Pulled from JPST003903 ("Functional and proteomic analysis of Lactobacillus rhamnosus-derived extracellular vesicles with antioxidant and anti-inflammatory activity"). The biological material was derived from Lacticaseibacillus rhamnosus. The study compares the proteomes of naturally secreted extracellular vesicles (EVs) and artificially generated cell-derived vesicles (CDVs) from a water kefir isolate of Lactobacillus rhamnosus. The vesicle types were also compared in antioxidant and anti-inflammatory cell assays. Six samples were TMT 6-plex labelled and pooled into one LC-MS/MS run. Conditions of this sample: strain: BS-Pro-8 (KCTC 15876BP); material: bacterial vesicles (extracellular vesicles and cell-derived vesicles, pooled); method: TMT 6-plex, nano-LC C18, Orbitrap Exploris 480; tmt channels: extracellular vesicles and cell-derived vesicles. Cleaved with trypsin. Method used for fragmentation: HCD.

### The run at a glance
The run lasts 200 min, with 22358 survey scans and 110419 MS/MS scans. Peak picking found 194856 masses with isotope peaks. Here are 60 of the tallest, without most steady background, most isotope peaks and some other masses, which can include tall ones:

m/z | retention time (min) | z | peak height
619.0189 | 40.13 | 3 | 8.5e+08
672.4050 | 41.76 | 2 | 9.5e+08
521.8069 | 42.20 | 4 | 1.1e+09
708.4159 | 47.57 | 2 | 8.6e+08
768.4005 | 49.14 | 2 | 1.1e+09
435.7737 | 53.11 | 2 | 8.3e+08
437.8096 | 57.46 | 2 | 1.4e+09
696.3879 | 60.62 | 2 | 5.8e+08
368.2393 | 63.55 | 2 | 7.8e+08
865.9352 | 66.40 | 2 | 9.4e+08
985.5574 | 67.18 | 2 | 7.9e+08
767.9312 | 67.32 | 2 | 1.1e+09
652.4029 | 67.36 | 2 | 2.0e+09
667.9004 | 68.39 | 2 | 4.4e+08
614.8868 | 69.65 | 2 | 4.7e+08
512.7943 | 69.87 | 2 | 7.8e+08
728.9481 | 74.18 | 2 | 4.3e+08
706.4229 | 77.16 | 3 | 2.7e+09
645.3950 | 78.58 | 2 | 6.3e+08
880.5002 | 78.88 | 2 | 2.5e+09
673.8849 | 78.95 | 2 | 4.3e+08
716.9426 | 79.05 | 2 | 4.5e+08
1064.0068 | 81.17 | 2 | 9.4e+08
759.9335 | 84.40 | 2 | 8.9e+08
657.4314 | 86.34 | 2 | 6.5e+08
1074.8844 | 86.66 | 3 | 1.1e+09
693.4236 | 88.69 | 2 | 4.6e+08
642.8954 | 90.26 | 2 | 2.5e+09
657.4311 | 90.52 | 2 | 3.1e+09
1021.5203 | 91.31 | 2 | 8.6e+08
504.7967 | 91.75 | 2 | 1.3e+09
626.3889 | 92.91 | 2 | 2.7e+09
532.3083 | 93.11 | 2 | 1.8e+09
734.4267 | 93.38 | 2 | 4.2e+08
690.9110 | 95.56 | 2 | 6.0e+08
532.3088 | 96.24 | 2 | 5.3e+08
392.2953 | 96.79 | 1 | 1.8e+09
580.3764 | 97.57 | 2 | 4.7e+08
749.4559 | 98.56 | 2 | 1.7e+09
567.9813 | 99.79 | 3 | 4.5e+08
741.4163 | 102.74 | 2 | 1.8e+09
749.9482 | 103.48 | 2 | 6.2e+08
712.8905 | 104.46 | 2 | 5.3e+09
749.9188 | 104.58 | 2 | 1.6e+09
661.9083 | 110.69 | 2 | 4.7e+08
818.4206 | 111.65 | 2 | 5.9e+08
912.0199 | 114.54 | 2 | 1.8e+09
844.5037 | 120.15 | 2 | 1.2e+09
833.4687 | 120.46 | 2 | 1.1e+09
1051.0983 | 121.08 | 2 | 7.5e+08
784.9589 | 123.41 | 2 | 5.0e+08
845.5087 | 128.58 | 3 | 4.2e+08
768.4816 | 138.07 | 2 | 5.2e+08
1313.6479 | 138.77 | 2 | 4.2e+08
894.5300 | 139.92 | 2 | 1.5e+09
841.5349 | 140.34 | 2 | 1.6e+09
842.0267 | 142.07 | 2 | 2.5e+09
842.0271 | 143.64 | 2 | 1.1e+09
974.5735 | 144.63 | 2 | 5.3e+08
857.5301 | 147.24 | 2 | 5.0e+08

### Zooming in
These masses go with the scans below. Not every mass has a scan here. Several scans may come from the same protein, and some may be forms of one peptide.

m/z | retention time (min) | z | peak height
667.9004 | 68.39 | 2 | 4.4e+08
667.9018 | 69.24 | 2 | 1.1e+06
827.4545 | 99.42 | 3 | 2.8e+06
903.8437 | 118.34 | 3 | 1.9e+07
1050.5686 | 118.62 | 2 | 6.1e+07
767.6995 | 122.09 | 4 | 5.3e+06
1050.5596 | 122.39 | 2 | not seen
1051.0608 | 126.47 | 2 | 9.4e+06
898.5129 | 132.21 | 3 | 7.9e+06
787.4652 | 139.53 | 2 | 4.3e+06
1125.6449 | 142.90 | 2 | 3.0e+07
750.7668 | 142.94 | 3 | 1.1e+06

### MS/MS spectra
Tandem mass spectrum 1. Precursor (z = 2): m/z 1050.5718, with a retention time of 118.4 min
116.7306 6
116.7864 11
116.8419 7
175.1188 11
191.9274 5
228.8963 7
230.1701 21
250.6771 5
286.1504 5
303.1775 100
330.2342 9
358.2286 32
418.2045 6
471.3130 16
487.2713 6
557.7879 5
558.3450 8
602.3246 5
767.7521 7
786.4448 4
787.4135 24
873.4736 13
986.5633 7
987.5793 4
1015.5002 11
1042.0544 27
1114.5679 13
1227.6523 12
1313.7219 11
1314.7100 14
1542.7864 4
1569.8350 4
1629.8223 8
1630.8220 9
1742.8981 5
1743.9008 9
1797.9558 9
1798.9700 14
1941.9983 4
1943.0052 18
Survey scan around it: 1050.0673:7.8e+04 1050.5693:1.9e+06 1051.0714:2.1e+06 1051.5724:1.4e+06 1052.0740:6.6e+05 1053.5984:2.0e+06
Annotated peaks: 175.1188 [y1 +R]; 303.1775 [y2 +Q]; 418.2045 [y3 +D]; 602.3246 [y5 +AI]; 786.4448 [y7 +AL]; 873.4736 [y8 +S]; 986.5633 [y9 +I]; 1313.7219 [y12 +NNV]; 1542.7864 [y14 +ND]; 1629.8223 [y15 +S]; 1742.8981 [y16 +L]; 358.2286 [b1 +(+229.16)-Q]; 471.3130 [b2 +L]; 558.3450 [b3 +S]; 787.4135 [b5 +ND]; 1015.5002 [b7 +NN]; 1114.5679 [b8 +V]; 1227.6523 [b9 +I]; 1569.8350 [b13]; 1797.9558 [b15 +ID]; 286.1504 [y2-NH3]; 330.2342 [a1]; 1042.0544 [precursor-NH3++]; 230.1701 [whole tag]; 1630.8220 [y15 isotope]; 1743.9008 [y16 isotope]; 1798.9700 [b15 isotope]
Plausible peptides:
  (+229.16)-QLSNDNNVISALAIDQR (99%)
From: Tagatose 1,6-diphosphate aldolase (lacD, A0A0E3CNA6)

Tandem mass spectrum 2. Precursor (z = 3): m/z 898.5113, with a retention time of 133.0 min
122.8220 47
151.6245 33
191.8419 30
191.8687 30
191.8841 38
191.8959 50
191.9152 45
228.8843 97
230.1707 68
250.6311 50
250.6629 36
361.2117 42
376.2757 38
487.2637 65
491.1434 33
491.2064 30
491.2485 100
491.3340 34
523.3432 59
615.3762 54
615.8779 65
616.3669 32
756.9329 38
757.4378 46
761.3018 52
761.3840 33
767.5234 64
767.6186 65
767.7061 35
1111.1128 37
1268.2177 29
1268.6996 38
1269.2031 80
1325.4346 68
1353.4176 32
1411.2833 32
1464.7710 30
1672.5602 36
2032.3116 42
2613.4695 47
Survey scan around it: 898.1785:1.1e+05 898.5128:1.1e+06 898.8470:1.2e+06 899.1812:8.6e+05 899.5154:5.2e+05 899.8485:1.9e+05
Annotated peaks: 376.2757 [y1 +K(+229.16)]; 523.3432 [y2 +F]; 1464.7710 [y11]; 361.2117 [b1 +(+229.16)-M]; 616.3669 [b4 +LAA]; 615.3762 [b8++]; 756.9329 [b11++ +PAD]; 230.1707 [whole tag]; 615.8779 [b8++ isotope]; 757.4378 [b11++ isotope]
Plausible peptides:
  (+229.16)-MLAAAANK(+229.16)PADETTIVDFK(+229.16) (90%)
From: Tagatose 1,6-diphosphate aldolase (lacD, A0A0E3CNA6)

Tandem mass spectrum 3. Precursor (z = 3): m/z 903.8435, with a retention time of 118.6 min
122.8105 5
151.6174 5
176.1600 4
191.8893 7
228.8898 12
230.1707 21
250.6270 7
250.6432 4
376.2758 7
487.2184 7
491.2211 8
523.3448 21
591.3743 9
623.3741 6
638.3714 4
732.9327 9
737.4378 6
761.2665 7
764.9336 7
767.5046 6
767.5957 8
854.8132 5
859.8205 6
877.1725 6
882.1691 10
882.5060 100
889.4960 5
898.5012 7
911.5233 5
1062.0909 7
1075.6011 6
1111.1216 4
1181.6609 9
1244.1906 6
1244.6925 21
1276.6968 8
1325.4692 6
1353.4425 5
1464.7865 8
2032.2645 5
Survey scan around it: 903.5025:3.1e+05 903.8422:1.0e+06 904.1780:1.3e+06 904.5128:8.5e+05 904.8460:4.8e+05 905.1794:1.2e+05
Compared with scan 2, this peptide measures about 16.00 Da heavier. The peaks in common include that scan's y1, y2 and y11. Shifted by that mass, divided by the ion's charge: scan 2's b8++ to 623.3741, b11++ to 764.9336.
Annotated peaks: 376.2758 [y1 +K(+229.16)]; 523.3448 [y2 +F]; 638.3714 [y3 +D]; 737.4378 [y4 +V]; 1181.6609 [y8]; 1464.7865 [y11 +PAD]; 911.5233 [y12++ +K(+229.16)]; 623.3741 [b8++]; 764.9336 [b11++ +PAD]; 882.5060 [precursor-CH4SO+++]; 230.1707 [whole tag]
Plausible peptides:
  (+229.16)-M(+15.99)LAAAANK(+229.16)PADETTIVDFK(+229.16) (90%)
From: Tagatose 1,6-diphosphate aldolase (lacD, A0A0E3CNA6)

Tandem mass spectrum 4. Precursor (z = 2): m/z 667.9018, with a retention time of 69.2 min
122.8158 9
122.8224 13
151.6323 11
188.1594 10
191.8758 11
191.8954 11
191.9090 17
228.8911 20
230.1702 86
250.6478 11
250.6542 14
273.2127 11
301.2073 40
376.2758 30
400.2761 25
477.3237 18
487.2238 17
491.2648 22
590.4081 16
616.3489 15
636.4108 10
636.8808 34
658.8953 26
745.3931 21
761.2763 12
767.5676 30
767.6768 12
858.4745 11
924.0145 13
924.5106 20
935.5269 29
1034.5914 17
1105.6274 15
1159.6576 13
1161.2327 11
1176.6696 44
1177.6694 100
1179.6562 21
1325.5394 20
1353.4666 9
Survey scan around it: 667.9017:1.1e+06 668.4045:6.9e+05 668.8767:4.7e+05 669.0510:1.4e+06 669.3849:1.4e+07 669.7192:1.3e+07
Annotated peaks: 376.2758 [y1 +K(+229.16)]; 477.3237 [y2 +T]; 590.4081 [y3 +L]; 935.5269 [y6 +SEE]; 1034.5914 [y7 +V]; 301.2073 [b1 +(+229.16)-A]; 400.2761 [b2 +V]; 616.3489 [b4 +SE]; 745.3931 [b5 +E]; 858.4745 [b6 +L]; 273.2127 [a1]; 658.8953 [precursor-H2O++]; 230.1702 [whole tag]
Plausible peptides:
  (+229.16)-AVSEELTK(+229.16) (99%)
From: Tagatose 1,6-diphosphate aldolase (lacD, A0A0E3CNA6)

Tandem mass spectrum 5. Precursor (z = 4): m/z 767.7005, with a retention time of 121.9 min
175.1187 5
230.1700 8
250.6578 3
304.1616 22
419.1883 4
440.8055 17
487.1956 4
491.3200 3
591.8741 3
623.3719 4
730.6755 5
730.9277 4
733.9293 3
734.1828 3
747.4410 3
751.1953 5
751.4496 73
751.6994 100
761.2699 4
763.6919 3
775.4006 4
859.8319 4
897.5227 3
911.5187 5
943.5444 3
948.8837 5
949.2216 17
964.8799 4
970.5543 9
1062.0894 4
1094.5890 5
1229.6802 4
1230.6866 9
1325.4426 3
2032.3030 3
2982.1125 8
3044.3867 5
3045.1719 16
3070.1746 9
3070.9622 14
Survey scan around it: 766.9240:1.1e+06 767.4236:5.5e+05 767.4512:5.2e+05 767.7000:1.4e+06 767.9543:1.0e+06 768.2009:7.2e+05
Annotated peaks: 440.8055 [y3++ +FK(+229.16)K(+229.16)]; 911.5187 [y12++]; 859.8319 [y18+++]; 897.5227 [y19+++ +L]; 623.3719 [b8++]; 751.4496 [precursor-CH4SO++++]; 230.1700 [whole tag]; 751.6994 [precursor-CH4SO++++ isotope]
Plausible peptides:
  (+229.16)-M(+15.99)LAAAANK(+229.16)PADETTIVDFK(+229.16)K(+229.16) selected as M+1 (55%)
From: Tagatose 1,6-diphosphate aldolase (lacD, A0A0E3CNA6), if the peptide is right

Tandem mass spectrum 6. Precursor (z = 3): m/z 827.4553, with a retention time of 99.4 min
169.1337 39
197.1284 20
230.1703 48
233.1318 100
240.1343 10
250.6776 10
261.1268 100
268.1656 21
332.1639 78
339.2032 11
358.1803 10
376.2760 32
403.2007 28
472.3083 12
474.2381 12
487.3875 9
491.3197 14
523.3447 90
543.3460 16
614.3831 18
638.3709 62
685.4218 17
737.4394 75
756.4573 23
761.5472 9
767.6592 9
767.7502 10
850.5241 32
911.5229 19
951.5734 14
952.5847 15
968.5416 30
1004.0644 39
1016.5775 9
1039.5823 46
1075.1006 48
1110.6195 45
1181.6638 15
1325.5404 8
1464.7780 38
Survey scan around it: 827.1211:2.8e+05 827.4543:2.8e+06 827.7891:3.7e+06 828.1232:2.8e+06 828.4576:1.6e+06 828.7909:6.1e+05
Relative to scan 3, the neutral mass is about 229.16 Da lighter. The peaks in common include scan 3's y1, y2, y3, y4, y8, y11 and y12++.
Annotated peaks: 376.2760 [y1 +K(+229.16)]; 523.3447 [y2 +F]; 638.3709 [y3 +D]; 737.4394 [y4 +V]; 850.5241 [y5 +I]; 951.5734 [y6 +T]; 1181.6638 [y8 +ET]; 1464.7780 [y11 +PAD]; 911.5229 [y12++ +K(+229.16)]; 968.5416 [y13++ +N]; 1004.0644 [y14++ +A]; 1039.5823 [y15++ +A]; 1075.1006 [y16++ +A]; 1110.6195 [y17++ +A]; 261.1268 [b2 +M(+15.99)L]; 332.1639 [b3 +A]; 403.2007 [b4 +A]; 474.2381 [b5 +A]; 1016.5775 [b8 +ANK(+229.16)]; 197.1284 [b2-CH4SO]; 268.1656 [b3-CH4SO]; 339.2032 [b4-CH4SO]; 952.5847 [b8-CH4SO]; 233.1318 [a2]; 472.3083 [internal NK(+229.16)]; 543.3460 [internal ANK(+229.16)]; 614.3831 [internal AANK(+229.16)]; 230.1703 [whole tag]
Plausible peptides:
  M(+15.99)LAAAANK(+229.16)PADETTIVDFK(+229.16) (99%)
From: Tagatose 1,6-diphosphate aldolase (lacD, A0A0E3CNA6)

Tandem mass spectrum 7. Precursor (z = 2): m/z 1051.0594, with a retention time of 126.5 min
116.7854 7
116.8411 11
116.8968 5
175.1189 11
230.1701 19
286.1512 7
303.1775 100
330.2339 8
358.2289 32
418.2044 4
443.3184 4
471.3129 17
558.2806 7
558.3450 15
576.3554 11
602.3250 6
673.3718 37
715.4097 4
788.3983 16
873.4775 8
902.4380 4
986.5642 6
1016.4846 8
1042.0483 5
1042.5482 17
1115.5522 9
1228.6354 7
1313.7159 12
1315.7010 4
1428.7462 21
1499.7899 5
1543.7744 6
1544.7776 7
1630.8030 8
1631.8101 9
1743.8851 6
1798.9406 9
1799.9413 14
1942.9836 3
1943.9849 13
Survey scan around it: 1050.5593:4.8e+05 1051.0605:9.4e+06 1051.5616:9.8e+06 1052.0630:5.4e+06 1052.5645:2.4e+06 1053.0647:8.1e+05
Against scan 1, the neutral mass is about 0.98 Da heavier. Shared peaks include scan 1's b3, y1, y2, y3, y5, y8, y9 and y12. Moved by the same mass: scan 1's b5 to 788.3983, b7 to 1016.4846, b8 to 1115.5522, b9 to 1228.6354, b15 to 1798.9406.
Annotated peaks: 175.1189 [y1 +R]; 303.1775 [y2 +Q]; 418.2044 [y3 +D]; 602.3250 [y5 +AI]; 715.4097 [y6 +L]; 873.4775 [y8 +SA]; 986.5642 [y9 +I]; 1313.7159 [y12 +NNV]; 1428.7462 [y13 +D]; 1543.7744 [y14 +N(+0.98)]; 1630.8030 [y15 +S]; 1743.8851 [y16 +L]; 358.2289 [b1 +(+229.16)-Q]; 471.3129 [b2 +L]; 558.3450 [b3 +S]; 673.3718 [b4 +N(+0.98)]; 788.3983 [b5 +D]; 902.4380 [b6 +N]; 1016.4846 [b7 +N]; 1115.5522 [b8 +V]; 1228.6354 [b9 +I]; 1499.7899 [b12 +SAL]; 1798.9406 [b15 +AID]; 286.1512 [y2-NH3]; 330.2339 [a1]; 443.3184 [a2]; 1042.0483 [precursor-H2O++]; 1042.5482 [precursor-NH3++]; 230.1701 [whole tag]; 1544.7776 [y14 isotope]; 1631.8101 [y15 isotope]; 1799.9413 [b15 isotope]
Plausible peptides:
  (+229.16)-QLSN(+0.98)DNNVISALAIDQR (99%)
From: Tagatose 1,6-diphosphate aldolase (lacD, A0A0E3CNA6)

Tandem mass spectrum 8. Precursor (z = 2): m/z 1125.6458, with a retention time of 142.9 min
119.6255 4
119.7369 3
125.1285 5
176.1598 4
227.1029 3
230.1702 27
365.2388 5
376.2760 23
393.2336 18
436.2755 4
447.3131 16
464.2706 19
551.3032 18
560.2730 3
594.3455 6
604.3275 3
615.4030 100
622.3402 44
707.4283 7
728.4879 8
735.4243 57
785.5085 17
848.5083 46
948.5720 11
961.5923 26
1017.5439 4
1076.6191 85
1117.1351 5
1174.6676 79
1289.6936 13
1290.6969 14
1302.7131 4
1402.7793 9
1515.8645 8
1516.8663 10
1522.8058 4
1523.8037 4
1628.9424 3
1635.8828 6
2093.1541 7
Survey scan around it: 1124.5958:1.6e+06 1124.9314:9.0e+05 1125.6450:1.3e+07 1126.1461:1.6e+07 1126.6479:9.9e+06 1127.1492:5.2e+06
Annotated peaks: 376.2760 [y1 +K(+229.16)]; 447.3131 [y2 +A]; 615.4030 [y4 +PA]; 728.4879 [y5 +L]; 785.5085 [y6 +G]; 948.5720 [y7 +Y]; 1174.6676 [y9 +PE]; 1289.6936 [y10 +D]; 1402.7793 [y11 +L]; 1515.8645 [y12 +L]; 1628.9424 [y13 +I]; 393.2336 [b1 +(+229.16)-Y]; 464.2706 [b2 +A]; 551.3032 [b3 +S]; 622.3402 [b4 +A]; 735.4243 [b5 +I]; 848.5083 [b6 +L]; 961.5923 [b7 +L]; 1076.6191 [b8 +D]; 1302.7131 [b10 +PE]; 1522.8058 [b12 +YG]; 1635.8828 [b13 +L]; 604.3275 [b4-H2O]; 365.2388 [a1]; 436.2755 [a2]; 594.3455 [a4]; 707.4283 [a5]; 1117.1351 [precursor-NH3++]; 227.1029 [internal PE]; 560.2730 [internal PEYGL]; 230.1702 [whole tag]; 1290.6969 [y10 isotope]; 1516.8663 [y12 isotope]; 1523.8037 [b12 isotope]
Plausible peptides:
  (+229.16)-YASAILLDPEYGLPAAK(+229.16) (99%)
From: Tagatose 1,6-diphosphate aldolase (lacD, A0A0E3CNA6)

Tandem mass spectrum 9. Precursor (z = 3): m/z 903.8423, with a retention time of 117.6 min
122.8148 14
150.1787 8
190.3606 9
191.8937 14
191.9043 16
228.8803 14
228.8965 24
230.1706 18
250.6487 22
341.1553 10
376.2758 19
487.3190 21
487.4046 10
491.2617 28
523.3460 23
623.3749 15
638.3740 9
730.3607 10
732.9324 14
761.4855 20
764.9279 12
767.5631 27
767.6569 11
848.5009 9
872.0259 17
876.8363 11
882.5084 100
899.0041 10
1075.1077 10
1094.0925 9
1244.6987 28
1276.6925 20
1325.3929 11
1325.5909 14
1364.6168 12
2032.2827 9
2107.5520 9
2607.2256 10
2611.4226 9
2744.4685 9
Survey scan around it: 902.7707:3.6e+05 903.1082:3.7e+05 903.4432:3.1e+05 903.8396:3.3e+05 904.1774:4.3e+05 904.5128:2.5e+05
The same precursor as scan 3. The peaks in common include scan 3's b8++, b11++, y1, y2 and y3.
Annotated peaks: 376.2758 [y1 +K(+229.16)]; 523.3460 [y2 +F]; 638.3740 [y3 +D]; 1075.1077 [y16++]; 623.3749 [b8++]; 764.9279 [b11++ +PAD]; 1094.0925 [b17++]; 882.5084 [precursor-CH4SO+++]; 230.1706 [whole tag]
Plausible peptides:
  (+229.16)-M(+15.99)LAAAANK(+229.16)PADETTIVDFK(+229.16) (90%)
From: Tagatose 1,6-diphosphate aldolase (lacD, A0A0E3CNA6)

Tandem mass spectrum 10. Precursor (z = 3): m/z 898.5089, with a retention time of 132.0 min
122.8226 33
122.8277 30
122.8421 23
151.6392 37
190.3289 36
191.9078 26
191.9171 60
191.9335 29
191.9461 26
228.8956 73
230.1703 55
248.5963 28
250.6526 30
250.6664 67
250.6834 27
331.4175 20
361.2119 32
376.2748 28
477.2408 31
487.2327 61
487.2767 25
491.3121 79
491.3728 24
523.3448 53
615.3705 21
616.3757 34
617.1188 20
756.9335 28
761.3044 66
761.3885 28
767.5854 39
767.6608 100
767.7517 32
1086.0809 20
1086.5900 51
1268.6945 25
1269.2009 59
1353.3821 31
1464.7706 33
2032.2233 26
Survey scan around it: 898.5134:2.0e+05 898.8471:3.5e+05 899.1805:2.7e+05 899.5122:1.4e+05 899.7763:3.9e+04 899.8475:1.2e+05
The same precursor as scan 2. The peaks in common include that scan's b1, b4, b8++, b11++, y1, y2 and y11.
Annotated peaks: 376.2748 [y1 +K(+229.16)]; 523.3448 [y2 +F]; 1464.7706 [y11]; 361.2119 [b1 +(+229.16)-M]; 616.3757 [b4 +LAA]; 615.3705 [b8++]; 756.9335 [b11++ +PAD]; 1086.0809 [b17++]; 230.1703 [whole tag]; 1086.5900 [b17++ isotope]
Plausible peptides:
  (+229.16)-MLAAAANK(+229.16)PADETTIVDFK(+229.16) (90%)
From: Tagatose 1,6-diphosphate aldolase (lacD, A0A0E3CNA6)

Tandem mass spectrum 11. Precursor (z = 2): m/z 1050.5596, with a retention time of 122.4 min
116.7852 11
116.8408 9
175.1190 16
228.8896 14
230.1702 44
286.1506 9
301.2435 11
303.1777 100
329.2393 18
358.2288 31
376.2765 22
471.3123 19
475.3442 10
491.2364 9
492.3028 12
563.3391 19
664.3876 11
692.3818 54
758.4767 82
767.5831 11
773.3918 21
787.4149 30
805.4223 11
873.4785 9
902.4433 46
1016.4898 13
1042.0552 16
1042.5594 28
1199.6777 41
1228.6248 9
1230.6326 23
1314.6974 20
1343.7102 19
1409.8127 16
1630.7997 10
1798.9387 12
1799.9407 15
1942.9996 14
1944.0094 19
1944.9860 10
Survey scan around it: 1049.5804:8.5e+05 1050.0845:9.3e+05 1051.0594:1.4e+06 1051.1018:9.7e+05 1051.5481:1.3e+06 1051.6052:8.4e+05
Same precursor as scan 1, but 4 min later. Recurring here: that scan's b1, b2, b5, y1, y2 and y8.
Annotated peaks: 175.1190 [y1 +R]; 303.1777 [y2 +Q]; 873.4785 [y8]; 1199.6777 [y11 +NVI]; 358.2288 [b1 +(+229.16)-Q]; 471.3123 [b2 +L]; 787.4149 [b5 +SND]; 1314.6974 [b10]; 286.1506 [y2-NH3]; 1042.0552 [precursor-NH3++]; 230.1702 [whole tag]; 1042.5594 [precursor-NH3++ isotope]
Plausible peptides:
  (+229.16)-QLSNDNNVISALAIDQR (90%)
From: Tagatose 1,6-diphosphate aldolase (lacD, A0A0E3CNA6)
Probably mixed in: (+229.16)-VYAEPQAQNIPWVK(+229.16), charge 2, m/z 1051.10; its peaks: 376.2765 [y1]; 475.3442 [y2]; 492.3028 [b2]; 563.3391 [b3]; 692.3818 [b4]; 758.4767 [y4]; 1230.6326 [b9]; 1343.7102 [b10]; 1409.8127 [y10]

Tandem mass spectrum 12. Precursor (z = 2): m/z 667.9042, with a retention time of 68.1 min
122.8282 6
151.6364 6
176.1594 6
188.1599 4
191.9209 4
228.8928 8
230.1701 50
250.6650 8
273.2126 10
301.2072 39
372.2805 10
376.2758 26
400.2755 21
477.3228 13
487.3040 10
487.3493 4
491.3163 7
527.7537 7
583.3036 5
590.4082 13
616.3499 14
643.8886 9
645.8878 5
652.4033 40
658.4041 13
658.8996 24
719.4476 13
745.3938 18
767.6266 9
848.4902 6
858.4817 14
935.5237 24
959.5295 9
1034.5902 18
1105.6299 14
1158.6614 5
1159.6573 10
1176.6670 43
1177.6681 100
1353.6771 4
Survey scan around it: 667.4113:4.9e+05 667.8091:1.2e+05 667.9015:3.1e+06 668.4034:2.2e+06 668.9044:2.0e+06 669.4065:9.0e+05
Same precursor as scan 4. Recurring here: scan 4's b4, b5, b6, y1, y2, y3, y6 and y7.
Annotated peaks: 376.2758 [y1 +K(+229.16)]; 477.3228 [y2 +T]; 590.4082 [y3 +L]; 719.4476 [y4 +E]; 848.4902 [y5 +E]; 935.5237 [y6 +S]; 1034.5902 [y7 +V]; 301.2072 [b1 +(+229.16)-A]; 400.2755 [b2 +V]; 487.3040 [b3 +S]; 616.3499 [b4 +E]; 745.3938 [b5 +E]; 858.4817 [b6 +L]; 959.5295 [b7 +T]; 273.2126 [a1]; 372.2805 [a2]; 658.8996 [precursor-H2O++]; 230.1701 [whole tag]
Plausible peptides:
  (+229.16)-AVSEELTK(+229.16) (99%)
From: Tagatose 1,6-diphosphate aldolase (lacD, A0A0E3CNA6)

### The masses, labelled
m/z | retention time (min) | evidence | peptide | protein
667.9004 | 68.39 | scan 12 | (+229.16)-AVSEELTK(+229.16) | lacD
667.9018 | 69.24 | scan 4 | (+229.16)-AVSEELTK(+229.16) | lacD
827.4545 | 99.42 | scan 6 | M(+15.99)LAAAANK(+229.16)PADETTIVDFK(+229.16) | lacD
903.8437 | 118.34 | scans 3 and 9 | (+229.16)-M(+15.99)LAAAANK(+229.16)PADETTIVDFK(+229.16) | lacD
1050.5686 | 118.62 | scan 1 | (+229.16)-QLSNDNNVISALAIDQR | lacD
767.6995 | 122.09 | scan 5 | (+229.16)-M(+15.99)LAAAANK(+229.16)PADETTIVDFK(+229.16)K(+229.16) selected as M+1 (uncertain) | lacD, if the peptide is right
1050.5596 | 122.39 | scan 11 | (+229.16)-QLSNDNNVISALAIDQR | lacD
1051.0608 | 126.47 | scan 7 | (+229.16)-QLSN(+0.98)DNNVISALAIDQR | lacD
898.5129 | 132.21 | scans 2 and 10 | (+229.16)-MLAAAANK(+229.16)PADETTIVDFK(+229.16) | lacD
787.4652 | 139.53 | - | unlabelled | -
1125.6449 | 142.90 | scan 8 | (+229.16)-YASAILLDPEYGLPAAK(+229.16) | lacD
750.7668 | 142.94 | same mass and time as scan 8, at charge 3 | (+229.16)-YASAILLDPEYGLPAAK(+229.16) | lacD

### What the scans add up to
- Scans 1, 2, 3, 4, 6, 7, 8, 9, 10, 11 and 12: 4 peptides of Tagatose 1,6-diphosphate aldolase (lacD, A0A0E3CNA6). These scans cover residues 15-31, 37-55 and 57-81 of its 332 residues. Scan 5 may belong here too.